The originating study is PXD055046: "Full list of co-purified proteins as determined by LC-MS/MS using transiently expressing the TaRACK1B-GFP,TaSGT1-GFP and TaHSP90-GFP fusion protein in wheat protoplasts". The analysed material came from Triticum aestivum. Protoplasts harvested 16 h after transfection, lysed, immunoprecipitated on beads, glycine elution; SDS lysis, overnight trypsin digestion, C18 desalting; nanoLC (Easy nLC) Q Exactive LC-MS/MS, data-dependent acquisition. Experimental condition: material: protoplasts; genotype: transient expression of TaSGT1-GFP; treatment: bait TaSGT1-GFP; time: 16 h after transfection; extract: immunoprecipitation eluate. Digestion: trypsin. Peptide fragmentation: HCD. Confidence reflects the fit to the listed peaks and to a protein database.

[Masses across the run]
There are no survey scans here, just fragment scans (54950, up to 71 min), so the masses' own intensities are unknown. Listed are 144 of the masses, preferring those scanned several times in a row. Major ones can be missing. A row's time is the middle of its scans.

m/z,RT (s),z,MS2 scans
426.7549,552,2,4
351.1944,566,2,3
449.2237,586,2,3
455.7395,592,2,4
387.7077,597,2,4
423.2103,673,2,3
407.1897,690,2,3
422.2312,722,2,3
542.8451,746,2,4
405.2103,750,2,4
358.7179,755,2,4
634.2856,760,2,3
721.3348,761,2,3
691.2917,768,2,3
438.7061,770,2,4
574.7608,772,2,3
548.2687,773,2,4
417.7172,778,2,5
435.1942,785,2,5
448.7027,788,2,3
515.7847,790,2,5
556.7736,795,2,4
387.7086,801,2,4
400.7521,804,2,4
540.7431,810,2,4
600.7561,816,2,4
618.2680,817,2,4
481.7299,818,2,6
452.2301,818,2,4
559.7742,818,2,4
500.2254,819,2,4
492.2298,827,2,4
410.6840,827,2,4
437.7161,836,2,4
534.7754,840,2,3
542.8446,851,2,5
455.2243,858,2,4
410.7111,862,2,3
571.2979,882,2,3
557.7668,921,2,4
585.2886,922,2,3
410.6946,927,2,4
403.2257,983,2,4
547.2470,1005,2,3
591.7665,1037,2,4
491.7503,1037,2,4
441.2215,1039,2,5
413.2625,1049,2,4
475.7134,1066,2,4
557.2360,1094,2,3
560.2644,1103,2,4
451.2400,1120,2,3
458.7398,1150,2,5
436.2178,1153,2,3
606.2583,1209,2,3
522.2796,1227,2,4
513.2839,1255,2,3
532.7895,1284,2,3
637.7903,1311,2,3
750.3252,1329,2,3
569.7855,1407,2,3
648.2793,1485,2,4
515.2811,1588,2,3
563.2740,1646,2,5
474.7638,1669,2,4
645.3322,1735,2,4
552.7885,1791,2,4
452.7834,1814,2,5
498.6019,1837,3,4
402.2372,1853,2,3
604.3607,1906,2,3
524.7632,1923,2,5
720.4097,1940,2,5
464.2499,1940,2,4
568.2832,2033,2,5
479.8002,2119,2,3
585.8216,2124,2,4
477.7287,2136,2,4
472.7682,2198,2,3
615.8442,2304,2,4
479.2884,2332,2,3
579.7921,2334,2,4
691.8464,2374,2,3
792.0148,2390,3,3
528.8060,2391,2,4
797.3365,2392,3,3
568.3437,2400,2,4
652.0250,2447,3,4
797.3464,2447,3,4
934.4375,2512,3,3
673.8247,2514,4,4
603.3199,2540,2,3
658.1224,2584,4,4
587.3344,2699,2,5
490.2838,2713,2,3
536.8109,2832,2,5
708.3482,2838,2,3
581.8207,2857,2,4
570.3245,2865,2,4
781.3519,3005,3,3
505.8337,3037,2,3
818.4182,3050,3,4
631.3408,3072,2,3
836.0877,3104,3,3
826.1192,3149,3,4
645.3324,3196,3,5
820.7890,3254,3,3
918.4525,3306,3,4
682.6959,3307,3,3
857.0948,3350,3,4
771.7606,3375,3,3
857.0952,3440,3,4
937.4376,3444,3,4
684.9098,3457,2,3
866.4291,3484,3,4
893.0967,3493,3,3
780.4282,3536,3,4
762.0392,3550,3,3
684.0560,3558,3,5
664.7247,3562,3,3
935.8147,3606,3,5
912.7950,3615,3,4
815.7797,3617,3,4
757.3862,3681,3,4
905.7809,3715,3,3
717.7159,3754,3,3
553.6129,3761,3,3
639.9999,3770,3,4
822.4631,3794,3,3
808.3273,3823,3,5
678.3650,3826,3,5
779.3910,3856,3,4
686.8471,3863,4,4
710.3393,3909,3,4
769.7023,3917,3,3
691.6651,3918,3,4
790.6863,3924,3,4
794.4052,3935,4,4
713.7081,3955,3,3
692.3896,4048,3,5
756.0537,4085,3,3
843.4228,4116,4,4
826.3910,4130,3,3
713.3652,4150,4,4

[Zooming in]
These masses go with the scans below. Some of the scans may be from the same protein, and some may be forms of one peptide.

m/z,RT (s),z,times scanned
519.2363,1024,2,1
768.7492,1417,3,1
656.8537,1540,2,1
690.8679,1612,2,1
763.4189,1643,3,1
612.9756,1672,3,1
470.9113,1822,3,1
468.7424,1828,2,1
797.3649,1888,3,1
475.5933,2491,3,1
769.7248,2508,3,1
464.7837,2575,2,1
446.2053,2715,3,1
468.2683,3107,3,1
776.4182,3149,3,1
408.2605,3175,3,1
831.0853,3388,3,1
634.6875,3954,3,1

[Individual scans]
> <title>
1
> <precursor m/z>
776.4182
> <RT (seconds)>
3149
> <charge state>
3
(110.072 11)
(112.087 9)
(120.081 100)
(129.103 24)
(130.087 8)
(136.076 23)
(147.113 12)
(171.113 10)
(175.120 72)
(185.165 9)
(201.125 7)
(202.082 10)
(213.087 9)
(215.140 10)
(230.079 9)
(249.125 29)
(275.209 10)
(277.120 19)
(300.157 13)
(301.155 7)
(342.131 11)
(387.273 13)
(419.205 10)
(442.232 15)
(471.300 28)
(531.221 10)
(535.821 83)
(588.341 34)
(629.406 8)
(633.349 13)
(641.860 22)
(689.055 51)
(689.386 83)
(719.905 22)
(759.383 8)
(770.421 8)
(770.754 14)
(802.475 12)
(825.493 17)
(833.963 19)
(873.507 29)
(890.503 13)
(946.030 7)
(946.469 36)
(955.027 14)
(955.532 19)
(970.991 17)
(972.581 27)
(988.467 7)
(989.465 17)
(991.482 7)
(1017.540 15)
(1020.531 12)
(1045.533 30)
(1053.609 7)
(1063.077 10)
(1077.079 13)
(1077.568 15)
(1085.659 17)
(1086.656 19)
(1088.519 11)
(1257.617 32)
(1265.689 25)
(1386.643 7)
Call: FDREIDIGVPDEVGRLEVLR (99%)
Source protein: Uncharacterized protein (CFC21_051143, A0A9R1G704)
Peaks accounted for:
mz,ion
112.087,immonium R-NH3
120.081,immonium F
171.113,int. IG
175.120,y1
213.087,int. PD
342.131,int. PDE
387.273,y3
419.205,b3
471.300,y8 2+
531.221,b4-NH3
535.821,y9 2+
629.406,y5
633.349,y11-NH3 2+
641.860,y11 2+
689.055,y18 3+
719.905,y13 2+
770.421,precursor-H2O 3+
770.754,precursor-H2O 3+ iso1
825.493,y7-NH3
833.963,y15 2+
890.503,y16 2+
946.030,y17-H2O 2+
946.469,b8
955.027,y17 2+
955.532,y17 2+ iso1
970.991,b17 2+
1017.540,a9
1020.531,b18 2+
1045.533,b9
1053.609,y9-NH3
1077.079,b19 2+
1257.617,b11
1265.689,y11-NH3
Apparently also in the isolation window: FEDNFDATSNVIVAITPTDKK (3+), giving y1 147.113, y2 275.209, b2 277.120, y5 588.341, y6 689.386, y7 802.475, y8 873.507, y9 972.581, y10 1085.659

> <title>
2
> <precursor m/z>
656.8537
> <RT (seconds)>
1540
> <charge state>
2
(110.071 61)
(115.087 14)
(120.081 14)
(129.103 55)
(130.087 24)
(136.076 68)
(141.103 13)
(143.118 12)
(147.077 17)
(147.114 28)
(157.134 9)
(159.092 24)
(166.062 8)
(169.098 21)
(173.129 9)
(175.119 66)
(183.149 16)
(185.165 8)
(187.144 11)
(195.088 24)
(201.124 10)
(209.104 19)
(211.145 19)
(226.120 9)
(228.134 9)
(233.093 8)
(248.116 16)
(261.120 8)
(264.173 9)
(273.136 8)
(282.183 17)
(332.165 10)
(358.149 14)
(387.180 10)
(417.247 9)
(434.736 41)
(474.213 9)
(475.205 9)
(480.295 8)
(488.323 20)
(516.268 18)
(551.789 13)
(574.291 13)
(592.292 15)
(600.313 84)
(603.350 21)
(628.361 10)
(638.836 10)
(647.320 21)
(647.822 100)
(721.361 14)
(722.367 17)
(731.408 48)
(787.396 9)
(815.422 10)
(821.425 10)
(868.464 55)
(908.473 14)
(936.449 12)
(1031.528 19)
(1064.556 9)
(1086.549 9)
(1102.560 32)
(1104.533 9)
Call: LPAYHQDLVTR (99%)
Source protein: AAA+ ATPase domain-containing protein (A0A3B5ZP59)
Peaks accounted for:
mz,ion
110.071,immonium H
136.076,immonium Y
141.103,int. PA-CO
169.098,int. PA
173.129,int. VT-CO
175.119,y1
183.149,a2
201.124,int. VT
211.145,b2
264.173,b3-H2O
282.183,b3
434.736,y7 2+
488.323,y4
516.268,y8 2+
551.789,y9 2+
600.313,y10 2+
603.350,y5
731.408,y6
868.464,y7
1031.528,y8
1102.560,y9

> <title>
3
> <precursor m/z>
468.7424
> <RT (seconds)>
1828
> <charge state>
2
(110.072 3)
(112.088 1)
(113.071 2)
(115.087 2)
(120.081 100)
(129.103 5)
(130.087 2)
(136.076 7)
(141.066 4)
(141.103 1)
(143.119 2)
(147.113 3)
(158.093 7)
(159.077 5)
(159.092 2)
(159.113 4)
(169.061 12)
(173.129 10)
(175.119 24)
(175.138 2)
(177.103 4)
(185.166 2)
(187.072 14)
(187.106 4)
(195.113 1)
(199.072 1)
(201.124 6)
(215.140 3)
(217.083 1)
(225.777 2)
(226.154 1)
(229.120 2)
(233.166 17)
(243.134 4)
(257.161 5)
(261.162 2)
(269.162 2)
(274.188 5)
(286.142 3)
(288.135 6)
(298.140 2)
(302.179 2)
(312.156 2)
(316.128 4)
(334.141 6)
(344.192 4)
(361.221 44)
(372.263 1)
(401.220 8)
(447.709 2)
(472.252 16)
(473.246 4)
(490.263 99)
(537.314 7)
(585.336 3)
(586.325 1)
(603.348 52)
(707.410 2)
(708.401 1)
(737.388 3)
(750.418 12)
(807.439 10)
Call: EGFIESVR (99%)
Source protein: Small ribosomal subunit protein uS8c (rps8, Q95H52)
Peaks accounted for:
mz,ion
112.088,immonium R-NH3
120.081,immonium F
158.093,y1-NH3
159.077,a2
169.061,b2-H2O
175.119,y1
187.072,b2
199.072,int. ES-H2O
215.140,int. IE-CO
217.083,int. ES
233.166,int. FI-CO
243.134,int. IE
257.161,y2-NH3
261.162,int. FI
274.188,y2
302.179,y5 2+
316.128,b3-H2O
334.141,b3
344.192,y3-NH3
361.221,y3
472.252,y4-H2O
490.263,y4
585.336,y5-H2O
586.325,y5-NH3
603.348,y5
750.418,y6
807.439,y7

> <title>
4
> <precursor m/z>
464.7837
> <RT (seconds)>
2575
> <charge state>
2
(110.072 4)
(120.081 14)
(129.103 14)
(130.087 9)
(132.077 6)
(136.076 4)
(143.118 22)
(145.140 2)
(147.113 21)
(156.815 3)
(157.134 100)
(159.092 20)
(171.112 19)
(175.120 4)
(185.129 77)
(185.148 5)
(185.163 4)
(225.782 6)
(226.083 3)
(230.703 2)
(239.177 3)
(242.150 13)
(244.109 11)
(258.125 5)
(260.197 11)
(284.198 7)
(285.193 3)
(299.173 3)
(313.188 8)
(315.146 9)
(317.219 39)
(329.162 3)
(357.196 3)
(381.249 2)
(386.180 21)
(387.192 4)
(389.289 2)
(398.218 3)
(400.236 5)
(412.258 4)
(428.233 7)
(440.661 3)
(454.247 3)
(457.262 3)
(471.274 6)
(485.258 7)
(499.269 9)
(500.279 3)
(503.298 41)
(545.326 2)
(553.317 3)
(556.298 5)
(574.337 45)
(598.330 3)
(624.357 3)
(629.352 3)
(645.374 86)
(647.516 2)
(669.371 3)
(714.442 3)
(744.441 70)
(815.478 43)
Call: LAVAAWGLK (99%)
Source protein: alanine--glyoxylate transaminase (CFC21_102501, A0A9R1M5L6)
Peaks accounted for:
mz,ion
129.103,y1-H2O
130.087,y1-NH3
143.118,int. AV-CO
147.113,y1
157.134,a2
159.092,immonium W
171.112,int. AV
185.129,b2
242.150,int. AVA
244.109,int. WG
258.125,int. AW
260.197,y2
284.198,b3
313.188,int. AVAA
315.146,int. AWG
317.219,y3
329.162,int. AAW
386.180,int. AAWG
428.233,int. VAAW
503.298,y4
574.337,y5
645.374,y6
669.371,b7
744.441,y7
815.478,y8

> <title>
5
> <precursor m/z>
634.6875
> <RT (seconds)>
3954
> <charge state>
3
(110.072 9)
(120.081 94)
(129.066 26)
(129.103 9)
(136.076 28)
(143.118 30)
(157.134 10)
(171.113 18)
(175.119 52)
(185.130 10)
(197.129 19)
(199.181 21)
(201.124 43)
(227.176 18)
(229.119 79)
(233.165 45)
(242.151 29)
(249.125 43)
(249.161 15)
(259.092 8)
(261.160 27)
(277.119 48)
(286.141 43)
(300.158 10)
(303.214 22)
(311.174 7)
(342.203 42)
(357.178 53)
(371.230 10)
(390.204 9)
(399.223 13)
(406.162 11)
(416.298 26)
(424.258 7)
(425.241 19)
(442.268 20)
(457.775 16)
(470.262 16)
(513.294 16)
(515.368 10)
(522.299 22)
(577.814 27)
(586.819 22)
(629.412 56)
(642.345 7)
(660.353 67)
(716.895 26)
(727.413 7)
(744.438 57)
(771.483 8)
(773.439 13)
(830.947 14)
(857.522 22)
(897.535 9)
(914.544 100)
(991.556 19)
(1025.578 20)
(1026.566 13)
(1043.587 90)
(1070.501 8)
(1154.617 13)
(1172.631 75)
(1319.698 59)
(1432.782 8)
Call: AGLDLLFEEGLDNVIKR (90%)
Source protein: alanine--glyoxylate transaminase (CFC21_102501, A0A9R1M5L6)
Peaks accounted for:
mz,ion
120.081,immonium F
129.066,b2
143.118,int. GL-CO
171.113,int. GL
175.119,y1
199.181,int. LL-CO
201.124,int. LD-CO
227.176,int. LL
229.119,int. LD
233.165,int. LF-CO
242.151,b3
249.125,int. FE-CO
259.092,int. EE
261.160,int. LF
277.119,int. FE
286.141,int. GLD
300.158,int. EGL
303.214,y2
342.203,int. LDL
357.178,b4
390.204,int. LFE
399.223,int. GLDL
406.162,int. FEE
416.298,y3
442.268,a5
457.775,y8 2+
470.262,b5
513.294,y9-H2O 2+
515.368,y4
522.299,y9 2+
577.814,y10-H2O 2+
586.819,y10 2+
629.412,y5
660.353,y11 2+
716.895,y12 2+
727.413,y6-NH3
744.438,y6
773.439,y13 2+
830.947,y14 2+
857.522,y7
914.544,y8
1025.578,y9-H2O
1026.566,y9-NH3
1043.587,y9
1154.617,y10-H2O
1172.631,y10
1319.698,y11
1432.782,y12

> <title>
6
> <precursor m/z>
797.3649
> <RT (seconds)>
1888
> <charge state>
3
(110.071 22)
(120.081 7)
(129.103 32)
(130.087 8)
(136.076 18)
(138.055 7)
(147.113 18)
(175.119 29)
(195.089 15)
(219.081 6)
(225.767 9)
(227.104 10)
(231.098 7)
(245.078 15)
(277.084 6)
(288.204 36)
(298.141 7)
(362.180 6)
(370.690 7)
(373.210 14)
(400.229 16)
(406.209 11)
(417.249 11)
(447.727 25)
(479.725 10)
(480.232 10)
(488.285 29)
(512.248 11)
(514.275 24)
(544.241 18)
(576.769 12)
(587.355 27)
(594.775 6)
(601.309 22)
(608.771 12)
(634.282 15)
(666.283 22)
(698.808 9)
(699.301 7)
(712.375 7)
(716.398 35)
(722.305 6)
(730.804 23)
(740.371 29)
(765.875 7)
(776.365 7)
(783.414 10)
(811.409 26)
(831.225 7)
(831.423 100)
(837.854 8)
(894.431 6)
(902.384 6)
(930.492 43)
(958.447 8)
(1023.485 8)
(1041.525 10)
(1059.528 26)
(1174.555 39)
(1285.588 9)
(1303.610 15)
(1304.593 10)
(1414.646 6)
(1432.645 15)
Call: RKDNPEAM[+15.9949]EEDEVDEVAEIR (99%)
Source protein: Uncharacterized protein (CFC21_051143, A0A9R1G704)
Peaks accounted for:
mz,ion
175.119,y1
219.081,int. AM[+15.9949]
227.104,int. PE
245.078,int. ED
277.084,int. M[+15.9949]E
288.204,y2
298.141,int. PEA
362.180,b6-NH3 2+
370.690,b6 2+
400.229,b3
406.209,b7 2+
417.249,y3
479.725,b8 2+
488.285,y4
514.275,b4
544.241,b9 2+
587.355,y5
608.771,b10 2+
666.283,b11 2+
712.375,a6
716.398,y6
730.804,b12 2+
740.371,b6
783.414,a7
811.409,b7
831.423,y7
837.854,b14 2+
902.384,b15 2+
930.492,y8
958.447,b8
1023.485,b9-CH4SO
1041.525,y9-H2O
1059.528,y9
1174.555,y10
1285.588,y11-H2O
1303.610,y11
1414.646,y12-H2O
1432.645,y12

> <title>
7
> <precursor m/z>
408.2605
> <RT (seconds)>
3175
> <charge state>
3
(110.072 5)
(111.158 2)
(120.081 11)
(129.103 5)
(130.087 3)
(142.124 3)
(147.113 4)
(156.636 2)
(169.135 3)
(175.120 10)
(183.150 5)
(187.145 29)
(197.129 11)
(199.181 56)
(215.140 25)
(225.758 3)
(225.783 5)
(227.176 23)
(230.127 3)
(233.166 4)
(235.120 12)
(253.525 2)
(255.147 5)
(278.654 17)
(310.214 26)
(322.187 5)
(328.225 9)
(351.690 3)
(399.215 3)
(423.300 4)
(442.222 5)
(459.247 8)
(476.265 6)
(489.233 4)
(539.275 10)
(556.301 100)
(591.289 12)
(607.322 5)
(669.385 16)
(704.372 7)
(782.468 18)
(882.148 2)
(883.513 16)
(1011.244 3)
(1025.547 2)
Call: ILLTLIPHFR (50%); else LLLTLIPHFR (50%)
Leucine and isoleucine cannot be told apart here.
Source protein: Zinc finger ZPR1-type domain-containing protein (CAMPLR22A2D_LOCUS5684, A0A9R1F0K5)
Peaks accounted for, taking the likeliest candidate:
mz,ion
110.072,immonium H
120.081,immonium F
175.120,y1
187.145,int. LT-CO
197.129,int. LT-H2O
199.181,a2
215.140,int. LT
227.176,b2
230.127,y3 2+
235.120,int. PH
278.654,y4 2+
310.214,int. LLT-H2O
322.187,y2
328.225,int. LLT
423.300,b4-H2O
442.222,y3-NH3
459.247,y3
539.275,y4-NH3
556.301,y4
669.385,y5
782.468,y6
883.513,y7

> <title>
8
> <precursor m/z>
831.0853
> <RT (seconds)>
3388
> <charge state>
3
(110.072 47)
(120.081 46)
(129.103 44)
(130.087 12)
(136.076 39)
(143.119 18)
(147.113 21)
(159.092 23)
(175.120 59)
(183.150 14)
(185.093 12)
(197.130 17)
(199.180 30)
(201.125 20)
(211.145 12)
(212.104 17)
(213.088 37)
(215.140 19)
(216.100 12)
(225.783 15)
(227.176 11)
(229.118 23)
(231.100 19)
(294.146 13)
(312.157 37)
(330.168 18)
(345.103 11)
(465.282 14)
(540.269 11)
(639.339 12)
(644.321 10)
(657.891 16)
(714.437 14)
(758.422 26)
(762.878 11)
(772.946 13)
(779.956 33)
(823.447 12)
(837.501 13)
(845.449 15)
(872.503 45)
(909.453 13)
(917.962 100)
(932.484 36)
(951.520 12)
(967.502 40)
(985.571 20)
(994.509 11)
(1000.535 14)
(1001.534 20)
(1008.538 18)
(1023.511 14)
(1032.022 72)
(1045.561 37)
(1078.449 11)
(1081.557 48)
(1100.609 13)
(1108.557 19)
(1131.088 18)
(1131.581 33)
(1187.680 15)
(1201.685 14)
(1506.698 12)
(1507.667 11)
Call: ETVVEVPNVSWEDIGGLENVKR with a sodium ion in place of a proton (+21.982 Da); the site is not settled (40%)
Source protein: Uncharacterized protein (CFC21_051143, A0A9R1G704), if the peptide is right
Peaks accounted for:
mz,ion
159.092,immonium W
175.120,y1
197.130,int. VP
201.125,int. TV
212.104,int. PN
213.088,b2-H2O
229.118,int. VE
231.100,b2
312.157,b3-H2O
330.168,b3
540.269,b5-H2O
639.339,b6-H2O
762.878,y13 2+
872.503,y8
909.453,y16-NH3 2+
917.962,y16 2+
967.502,b9
985.571,y9
1023.511,y18-NH3 2+
1032.022,y18 2+
1081.557,y19 2+
1100.609,y10
1131.088,y20 2+
1131.581,y20 2+ iso1
1506.698,b13

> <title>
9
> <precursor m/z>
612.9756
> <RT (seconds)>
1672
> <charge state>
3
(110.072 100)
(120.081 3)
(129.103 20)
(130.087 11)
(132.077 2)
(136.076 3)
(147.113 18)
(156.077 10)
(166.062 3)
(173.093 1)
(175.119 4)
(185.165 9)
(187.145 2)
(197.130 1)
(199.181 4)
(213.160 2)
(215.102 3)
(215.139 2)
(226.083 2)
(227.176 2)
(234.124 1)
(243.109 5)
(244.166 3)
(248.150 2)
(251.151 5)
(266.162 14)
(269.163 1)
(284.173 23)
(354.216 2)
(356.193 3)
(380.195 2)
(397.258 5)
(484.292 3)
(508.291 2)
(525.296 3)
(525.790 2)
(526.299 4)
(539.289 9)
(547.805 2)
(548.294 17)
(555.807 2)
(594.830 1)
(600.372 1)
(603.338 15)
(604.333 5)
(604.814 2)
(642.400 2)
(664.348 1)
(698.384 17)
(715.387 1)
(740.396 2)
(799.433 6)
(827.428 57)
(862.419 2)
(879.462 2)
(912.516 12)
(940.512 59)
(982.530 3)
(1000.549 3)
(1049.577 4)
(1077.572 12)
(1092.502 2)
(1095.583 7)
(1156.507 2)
Call: VLNQLLTEM[+15.9949]DGM[+15.9949]NAKK (90%)
Source protein: Uncharacterized protein (CFC21_051143, A0A9R1G704)
Peaks accounted for:
mz,ion
129.103,y1-H2O
130.087,y1-NH3
147.113,y1
185.165,a2
213.160,b2
664.348,y6
1092.502,y10-CH4SO
1156.507,y10

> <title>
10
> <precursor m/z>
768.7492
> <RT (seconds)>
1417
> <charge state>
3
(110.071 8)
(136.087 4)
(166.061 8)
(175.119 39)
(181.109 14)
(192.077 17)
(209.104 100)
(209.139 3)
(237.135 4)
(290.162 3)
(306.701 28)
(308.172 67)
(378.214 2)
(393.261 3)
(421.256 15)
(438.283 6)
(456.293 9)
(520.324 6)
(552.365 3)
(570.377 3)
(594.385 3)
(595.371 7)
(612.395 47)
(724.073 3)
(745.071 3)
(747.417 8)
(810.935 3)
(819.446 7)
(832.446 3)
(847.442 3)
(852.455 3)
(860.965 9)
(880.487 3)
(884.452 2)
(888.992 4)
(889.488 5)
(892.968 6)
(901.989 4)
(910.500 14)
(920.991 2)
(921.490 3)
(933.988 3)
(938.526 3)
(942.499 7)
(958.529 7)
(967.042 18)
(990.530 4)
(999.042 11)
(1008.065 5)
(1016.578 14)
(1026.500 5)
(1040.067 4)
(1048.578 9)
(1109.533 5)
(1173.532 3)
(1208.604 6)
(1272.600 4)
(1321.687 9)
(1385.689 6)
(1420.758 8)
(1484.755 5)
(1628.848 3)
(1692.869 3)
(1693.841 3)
Call: AHVIVM[+15.9949]GATNRPNSIDPALRR (90%)
Source protein: Uncharacterized protein (CFC21_051143, A0A9R1G704)
Peaks accounted for:
mz,ion
110.071,immonium H
175.119,y1
181.109,a2
209.104,b2
209.139,int. HV-CO
237.135,int. HV
290.162,b3-H2O
306.701,y5 2+
308.172,b3
393.261,a4
421.256,b4
438.283,int. PALR
520.324,b5
595.371,y5-NH3
612.395,y5
745.071,y20 3+
747.417,precursor-CH4SO 3+
810.935,y15-NH3 2+
819.446,y15 2+
860.965,y16-CH4SO 2+
884.452,y16-NH3 2+
892.968,y16 2+
910.500,y17-CH4SO 2+
933.988,y17-NH3 2+
942.499,y17 2+
967.042,y18-CH4SO 2+
990.530,y18-NH3 2+
999.042,y18 2+
1016.578,y19-CH4SO 2+
1040.067,y19-NH3 2+
1048.578,y19 2+
1628.848,b16-CH4SO

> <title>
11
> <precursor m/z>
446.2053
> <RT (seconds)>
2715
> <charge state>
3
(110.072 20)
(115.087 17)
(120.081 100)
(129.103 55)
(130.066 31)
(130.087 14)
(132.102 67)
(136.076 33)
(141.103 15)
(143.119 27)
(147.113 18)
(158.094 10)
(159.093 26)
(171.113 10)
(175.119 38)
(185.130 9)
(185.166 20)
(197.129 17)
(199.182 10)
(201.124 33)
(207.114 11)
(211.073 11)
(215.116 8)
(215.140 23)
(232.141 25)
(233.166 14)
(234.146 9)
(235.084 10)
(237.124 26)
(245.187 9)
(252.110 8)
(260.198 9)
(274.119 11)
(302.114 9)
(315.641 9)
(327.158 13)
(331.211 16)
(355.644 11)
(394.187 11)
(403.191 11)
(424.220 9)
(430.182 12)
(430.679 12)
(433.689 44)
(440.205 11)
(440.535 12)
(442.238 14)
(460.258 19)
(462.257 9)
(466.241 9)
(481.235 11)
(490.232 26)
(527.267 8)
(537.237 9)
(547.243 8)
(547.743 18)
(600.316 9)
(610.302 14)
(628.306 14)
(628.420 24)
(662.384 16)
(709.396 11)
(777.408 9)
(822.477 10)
Call: EIDIGVPDEVGR with a calcium ion in place of two protons (+37.947 Da) (unlocalised) (90%)
Source protein: Uncharacterized protein (CFC21_051143, A0A9R1G704)
Peaks accounted for:
mz,ion
158.094,y1-NH3
175.119,y1
215.116,y2-NH3
215.140,a2
232.141,y2
327.158,y9 3+
331.211,y3
355.644,y6 2+
403.191,y11 3+
433.689,y8 2+
440.205,precursor-H2O 3+
440.535,precursor-NH3 3+
442.238,y4-H2O
460.258,y4
490.232,y9 2+
547.743,y10 2+

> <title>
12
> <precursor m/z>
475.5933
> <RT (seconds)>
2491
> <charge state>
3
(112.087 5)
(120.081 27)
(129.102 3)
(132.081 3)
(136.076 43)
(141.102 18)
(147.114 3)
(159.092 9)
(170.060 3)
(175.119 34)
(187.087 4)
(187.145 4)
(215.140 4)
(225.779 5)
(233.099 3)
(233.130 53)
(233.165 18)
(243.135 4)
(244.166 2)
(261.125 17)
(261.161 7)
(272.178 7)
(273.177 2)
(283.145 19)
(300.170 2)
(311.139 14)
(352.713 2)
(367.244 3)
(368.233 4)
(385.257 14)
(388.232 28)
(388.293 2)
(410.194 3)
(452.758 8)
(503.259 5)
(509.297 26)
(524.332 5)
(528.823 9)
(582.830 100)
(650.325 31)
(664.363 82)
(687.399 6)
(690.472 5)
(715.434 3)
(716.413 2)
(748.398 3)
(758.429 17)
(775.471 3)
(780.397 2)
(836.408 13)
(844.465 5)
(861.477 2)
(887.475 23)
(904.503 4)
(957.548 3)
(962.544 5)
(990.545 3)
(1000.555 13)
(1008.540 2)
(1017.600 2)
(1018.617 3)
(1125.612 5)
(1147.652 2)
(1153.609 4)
Call: PYFLEAYRPLR (99%)
Source protein: Uncharacterized protein (CFC21_051143, A0A9R1G704)
Peaks accounted for:
mz,ion
112.087,immonium R-NH3
120.081,immonium F
136.076,immonium Y
175.119,y1
215.140,int. LE-CO
233.130,a2
233.165,int. FL-CO
243.135,int. LE
261.125,b2
261.161,int. FL
283.145,int. YF-CO
311.139,int. YF
352.713,y5 2+
367.244,y3-H2O
368.233,y3-NH3
385.257,y3
388.232,y6 2+
452.758,y7 2+
509.297,y8 2+
524.332,y4-NH3
582.830,y9 2+
650.325,b5
664.363,y10 2+
687.399,y5-NH3
758.429,y6-NH3
775.471,y6
887.475,y7-NH3
904.503,y7
1000.555,y8-NH3
1017.600,y8

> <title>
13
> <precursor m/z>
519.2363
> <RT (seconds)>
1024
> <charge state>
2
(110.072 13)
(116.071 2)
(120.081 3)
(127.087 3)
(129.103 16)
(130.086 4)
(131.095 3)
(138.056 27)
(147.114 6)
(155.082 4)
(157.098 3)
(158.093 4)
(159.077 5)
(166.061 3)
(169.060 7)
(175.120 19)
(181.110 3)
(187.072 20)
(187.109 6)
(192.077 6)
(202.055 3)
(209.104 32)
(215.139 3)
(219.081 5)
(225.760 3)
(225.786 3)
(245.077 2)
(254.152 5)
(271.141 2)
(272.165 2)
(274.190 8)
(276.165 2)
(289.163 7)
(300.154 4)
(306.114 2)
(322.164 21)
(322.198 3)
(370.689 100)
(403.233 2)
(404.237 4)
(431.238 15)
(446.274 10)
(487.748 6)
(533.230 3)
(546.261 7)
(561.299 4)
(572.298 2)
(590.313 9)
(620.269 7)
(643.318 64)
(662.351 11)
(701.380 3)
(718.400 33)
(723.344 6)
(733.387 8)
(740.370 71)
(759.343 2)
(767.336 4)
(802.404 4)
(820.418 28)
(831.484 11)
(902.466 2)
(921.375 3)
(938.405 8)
Call: VGNFSEDNR (90%)
Source protein: AAA+ ATPase domain-containing protein (A0A3B5ZP59)
Peaks accounted for:
mz,ion
120.081,immonium F
129.103,a2
157.098,b2
158.093,y1-NH3
175.120,y1
271.141,b3
289.163,y2
533.230,y4
620.269,y5
767.336,y6
921.375,y8-NH3
938.405,y8

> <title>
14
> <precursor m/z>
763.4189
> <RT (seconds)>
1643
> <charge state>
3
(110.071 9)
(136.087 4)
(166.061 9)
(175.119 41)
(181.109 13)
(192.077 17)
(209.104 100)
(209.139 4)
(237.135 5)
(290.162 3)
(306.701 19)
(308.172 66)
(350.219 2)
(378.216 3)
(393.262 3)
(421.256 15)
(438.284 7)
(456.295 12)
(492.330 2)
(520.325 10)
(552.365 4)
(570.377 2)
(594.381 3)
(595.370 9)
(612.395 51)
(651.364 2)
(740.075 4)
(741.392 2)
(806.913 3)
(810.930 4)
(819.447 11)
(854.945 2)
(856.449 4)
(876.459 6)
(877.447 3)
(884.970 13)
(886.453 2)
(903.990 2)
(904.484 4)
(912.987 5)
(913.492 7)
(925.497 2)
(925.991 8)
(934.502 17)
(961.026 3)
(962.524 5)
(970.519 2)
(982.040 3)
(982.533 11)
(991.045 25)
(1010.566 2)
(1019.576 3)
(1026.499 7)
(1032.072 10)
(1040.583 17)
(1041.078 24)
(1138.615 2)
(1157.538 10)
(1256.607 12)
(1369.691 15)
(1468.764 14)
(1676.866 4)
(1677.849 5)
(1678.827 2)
Against scan 10, the neutral mass is about 15.99 Da lighter. Recurring here: scan 10's b2, b3, b4, b5, y1, y5, y5 2+ and y15 2+. Moved by the same mass, divided by the ion's charge: scan 10's y16 2+ to 884.970, y17 2+ to 934.502, y18 2+ to 991.045, y19 2+ to 1040.583.
Call: AHVIVMGATNRPNSIDPALRR (90%)
Source protein: Uncharacterized protein (CFC21_051143, A0A9R1G704)
Peaks accounted for:
mz,ion
110.071,immonium H
175.119,y1
181.109,a2
209.104,b2
209.139,int. HV-CO
237.135,int. HV
290.162,b3-H2O
306.701,y5 2+
308.172,b3
350.219,int. HVI
393.262,a4
421.256,b4
438.284,int. PALR
492.330,a5
520.325,b5
595.370,y5-NH3
612.395,y5
651.364,b6
810.930,y15-NH3 2+
819.447,y15 2+
876.459,y16-NH3 2+
884.970,y16 2+
925.497,y17-H2O 2+
925.991,y17-NH3 2+
934.502,y17 2+
970.519,b19-H2O 2+
982.040,y18-H2O 2+
982.533,y18-NH3 2+
991.045,y18 2+
1032.072,y19-NH3 2+
1040.583,y19 2+
1041.078,y19 2+ iso1
1676.866,b16

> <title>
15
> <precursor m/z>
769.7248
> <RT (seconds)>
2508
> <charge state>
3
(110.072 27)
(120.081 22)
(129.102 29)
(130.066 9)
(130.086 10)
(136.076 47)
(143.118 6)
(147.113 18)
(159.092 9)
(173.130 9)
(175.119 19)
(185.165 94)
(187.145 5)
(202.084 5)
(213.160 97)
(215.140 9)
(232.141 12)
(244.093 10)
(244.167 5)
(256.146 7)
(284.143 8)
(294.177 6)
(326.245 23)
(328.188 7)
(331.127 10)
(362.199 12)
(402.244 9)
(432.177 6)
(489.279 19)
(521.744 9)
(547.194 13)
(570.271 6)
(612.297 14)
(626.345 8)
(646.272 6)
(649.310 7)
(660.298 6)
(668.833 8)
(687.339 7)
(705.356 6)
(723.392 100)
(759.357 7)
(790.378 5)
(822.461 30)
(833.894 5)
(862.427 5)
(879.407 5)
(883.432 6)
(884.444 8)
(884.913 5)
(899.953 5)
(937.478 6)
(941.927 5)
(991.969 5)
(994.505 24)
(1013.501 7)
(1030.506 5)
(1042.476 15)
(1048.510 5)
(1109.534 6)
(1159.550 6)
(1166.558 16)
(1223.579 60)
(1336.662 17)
Call: VIIVDTSNEIGGDGDVPHSGIGR (99%)
Source protein: AAA+ ATPase domain-containing protein (A0A3B5ZP59)
Peaks accounted for:
mz,ion
110.072,immonium H
175.119,y1
185.165,a2
202.084,int. SN
213.160,b2
232.141,y2
244.093,int. NE
326.245,b3
328.188,int. IVD
331.127,int. SNE
362.199,y7 2+
402.244,y4
489.279,y5
612.297,y13 2+
626.345,y6
668.833,y14 2+
723.392,y7
790.378,y16 2+
822.461,y8
833.894,y17 2+
941.927,y19 2+
994.505,y10
1109.534,y11
1166.558,y12
1223.579,y13
1336.662,y14

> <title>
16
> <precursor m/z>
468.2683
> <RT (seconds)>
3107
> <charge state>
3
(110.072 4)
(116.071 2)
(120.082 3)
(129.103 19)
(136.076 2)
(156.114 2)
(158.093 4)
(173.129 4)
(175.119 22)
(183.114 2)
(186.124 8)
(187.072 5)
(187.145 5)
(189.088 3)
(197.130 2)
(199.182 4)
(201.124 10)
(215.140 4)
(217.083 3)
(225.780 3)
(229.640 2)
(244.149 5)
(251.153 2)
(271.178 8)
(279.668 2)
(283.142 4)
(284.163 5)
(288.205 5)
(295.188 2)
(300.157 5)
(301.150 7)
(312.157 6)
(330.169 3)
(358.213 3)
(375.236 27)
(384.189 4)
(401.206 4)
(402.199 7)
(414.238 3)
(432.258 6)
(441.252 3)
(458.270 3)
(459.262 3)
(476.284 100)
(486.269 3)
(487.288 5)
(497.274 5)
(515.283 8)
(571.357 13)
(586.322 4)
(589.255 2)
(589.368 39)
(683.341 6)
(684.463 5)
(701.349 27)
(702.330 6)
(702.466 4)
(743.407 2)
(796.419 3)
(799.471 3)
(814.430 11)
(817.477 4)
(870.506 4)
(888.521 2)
Call: GKDTIADLLTSIR (99%)
Source protein: Small ribosomal subunit protein uS8c (rps8, Q95H52)
Peaks accounted for:
mz,ion
158.093,y1-NH3
173.129,int. SI-CO
175.119,y1
183.114,int. SI-H2O
186.124,b2
187.072,int. AD
187.145,int. TI-CO
189.088,int. TS
197.130,int. TI-H2O
201.124,int. SI
215.140,int. TI
217.083,int. DT
229.640,y4-H2O 2+
271.178,y2-NH3
283.142,b3-H2O
288.205,y2
295.188,y5 2+
300.157,int. IAD
301.150,b3
312.157,int. DTI-H2O
330.169,int. DTI
358.213,y3-NH3
375.236,y3
384.189,b4-H2O
401.206,int. DTIA
402.199,b4
458.270,y4-H2O
459.262,y4-NH3
476.284,y4
487.288,a5
497.274,b5-H2O
515.283,b5
571.357,y5-H2O
586.322,b6
589.368,y5
683.341,b7-H2O
701.349,b7
796.419,b8-H2O
799.471,y7-H2O
814.430,b8
817.477,y7
870.506,y8-H2O
888.521,y8

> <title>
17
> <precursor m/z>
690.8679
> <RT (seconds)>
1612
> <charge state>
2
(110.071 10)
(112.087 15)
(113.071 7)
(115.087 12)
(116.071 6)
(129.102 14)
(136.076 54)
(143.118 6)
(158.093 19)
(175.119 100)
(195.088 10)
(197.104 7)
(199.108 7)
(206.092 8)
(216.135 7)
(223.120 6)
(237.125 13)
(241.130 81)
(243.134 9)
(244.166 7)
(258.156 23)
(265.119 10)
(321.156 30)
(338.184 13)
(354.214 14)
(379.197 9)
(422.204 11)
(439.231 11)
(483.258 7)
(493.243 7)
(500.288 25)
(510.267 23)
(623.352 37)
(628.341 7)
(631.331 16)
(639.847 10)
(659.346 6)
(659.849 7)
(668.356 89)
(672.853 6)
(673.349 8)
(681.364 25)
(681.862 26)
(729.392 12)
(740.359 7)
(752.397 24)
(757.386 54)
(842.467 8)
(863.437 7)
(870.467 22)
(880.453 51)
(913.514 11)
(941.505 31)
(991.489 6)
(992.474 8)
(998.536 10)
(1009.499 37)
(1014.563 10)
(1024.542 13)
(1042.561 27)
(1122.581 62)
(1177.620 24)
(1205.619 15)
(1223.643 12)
Call: no confident match
A peptide near this m/z would explain some peaks: TRLEQEIATYR (2+), giving y1 175.119, b2 258.156, y2 338.184, y3 439.231, y4 510.267, y5 623.352, b5 628.341, y6 752.397, b6 757.386, b7 870.467, y7 880.453, b8 941.505, y8 1009.499, y9 1122.581, b10 1205.619

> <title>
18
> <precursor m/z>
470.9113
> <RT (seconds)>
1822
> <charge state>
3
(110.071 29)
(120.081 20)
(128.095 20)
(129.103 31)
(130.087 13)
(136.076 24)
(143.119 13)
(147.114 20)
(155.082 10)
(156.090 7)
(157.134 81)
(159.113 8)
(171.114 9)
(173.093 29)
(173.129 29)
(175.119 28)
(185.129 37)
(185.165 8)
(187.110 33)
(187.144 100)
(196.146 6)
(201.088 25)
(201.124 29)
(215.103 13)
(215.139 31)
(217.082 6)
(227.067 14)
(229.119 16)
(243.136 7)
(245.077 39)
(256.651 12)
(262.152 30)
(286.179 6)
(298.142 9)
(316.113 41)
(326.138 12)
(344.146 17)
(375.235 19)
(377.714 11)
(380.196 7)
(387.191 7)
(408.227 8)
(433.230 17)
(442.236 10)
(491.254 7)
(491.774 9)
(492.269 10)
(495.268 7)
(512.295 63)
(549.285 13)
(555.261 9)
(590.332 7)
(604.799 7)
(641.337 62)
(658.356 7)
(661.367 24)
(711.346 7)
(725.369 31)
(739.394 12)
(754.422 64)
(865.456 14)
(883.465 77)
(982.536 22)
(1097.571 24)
Call: LAEDVELEHISR (99%)
Source protein: Uncharacterized protein (CFC21_051143, A0A9R1G704)
Peaks accounted for:
mz,ion
110.071,immonium H
157.134,a2
173.093,int. AE-CO
173.129,int. IS-CO
175.119,y1
185.129,b2
187.110,int. DV-CO
201.088,int. AE
201.124,int. IS
215.103,int. DV
215.139,int. EL-CO
217.082,int. ED-CO
227.067,int. ED-H2O
229.119,int. VE
243.136,int. EL
245.077,int. ED
256.651,y4 2+
262.152,y2
286.179,a3
316.113,int. AED
326.138,int. EDV-H2O
344.146,int. EDV
375.235,y3
377.714,y6 2+
380.196,int. LEH
433.230,y7-H2O 2+
442.236,y7 2+
491.774,y8 2+
495.268,y4-NH3
512.295,y4
549.285,y9 2+
604.799,y10-H2O 2+
641.337,y5
754.422,y6
865.456,y7-H2O
883.465,y7
982.536,y8

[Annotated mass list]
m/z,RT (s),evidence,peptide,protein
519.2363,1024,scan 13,VGNFSEDNR,AAA+ ATPase domain-containing protein (A0A3B5ZP59)
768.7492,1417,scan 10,AHVIVM[+15.9949]GATNRPNSIDPALRR,Uncharacterized protein (A0A9R1G704)
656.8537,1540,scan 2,LPAYHQDLVTR,AAA+ ATPase domain-containing protein (A0A3B5ZP59)
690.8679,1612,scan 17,unlabelled,-
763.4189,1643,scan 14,AHVIVMGATNRPNSIDPALRR,Uncharacterized protein (A0A9R1G704)
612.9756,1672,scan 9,VLNQLLTEM[+15.9949]DGM[+15.9949]NAKK,Uncharacterized protein (A0A9R1G704)
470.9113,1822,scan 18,LAEDVELEHISR,Uncharacterized protein (A0A9R1G704)
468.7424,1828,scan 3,EGFIESVR,rps8
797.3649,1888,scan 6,RKDNPEAM[+15.9949]EEDEVDEVAEIR,Uncharacterized protein (A0A9R1G704)
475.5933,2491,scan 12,PYFLEAYRPLR,Uncharacterized protein (A0A9R1G704)
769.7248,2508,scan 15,VIIVDTSNEIGGDGDVPHSGIGR,AAA+ ATPase domain-containing protein (A0A3B5ZP59)
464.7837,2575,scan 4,LAVAAWGLK,alanine--glyoxylate transaminase (A0A9R1M5L6)
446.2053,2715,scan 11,EIDIGVPDEVGR with a calcium ion in place of two protons (+37.947 Da); the site is not settled,Uncharacterized protein (A0A9R1G704)
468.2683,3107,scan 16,GKDTIADLLTSIR,rps8
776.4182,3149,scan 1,FDREIDIGVPDEVGRLEVLR,Uncharacterized protein (A0A9R1G704)
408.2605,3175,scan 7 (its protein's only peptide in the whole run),ILLTLIPHFR (I or L uncertain),Zinc finger ZPR1-type domain-containing protein (A0A9R1F0K5) (rests on one peptide)
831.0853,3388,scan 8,"ETVVEVPNVSWEDIGGLENVKR plus a sodium ion in place of a proton (+21.982 Da), site not determined (only a guess)","Uncharacterized protein (A0A9R1G704), if the peptide is right"
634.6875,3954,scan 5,AGLDLLFEEGLDNVIKR,alanine--glyoxylate transaminase (A0A9R1M5L6)

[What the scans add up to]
- Scans 1, 6, 9, 10, 11, 12, 14 and 18: 7 peptides of Uncharacterized protein (CFC21_051143, A0A9R1G704). These scans cover residues 151-161, 352-372, 376-395, 403-414, 613-628 and 726-745 of its 818 residues. Scan 8 may belong here too.
- Scans 2, 13 and 15: 3 peptides of AAA+ ATPase domain-containing protein (A0A3B5ZP59). These scans cover residues 147-155, 232-254 and 420-430 of its 718 residues.
- Scans 3 and 16: 2 peptides of Small ribosomal subunit protein uS8c (rps8, Q95H52). These scans cover residues 2-14 and 42-49 of its 136 residues.
- Scans 4 and 5: 2 peptides of alanine--glyoxylate transaminase (CFC21_102501, A0A9R1M5L6). These scans cover residues 261-277 and 287-295 of its 401 residues.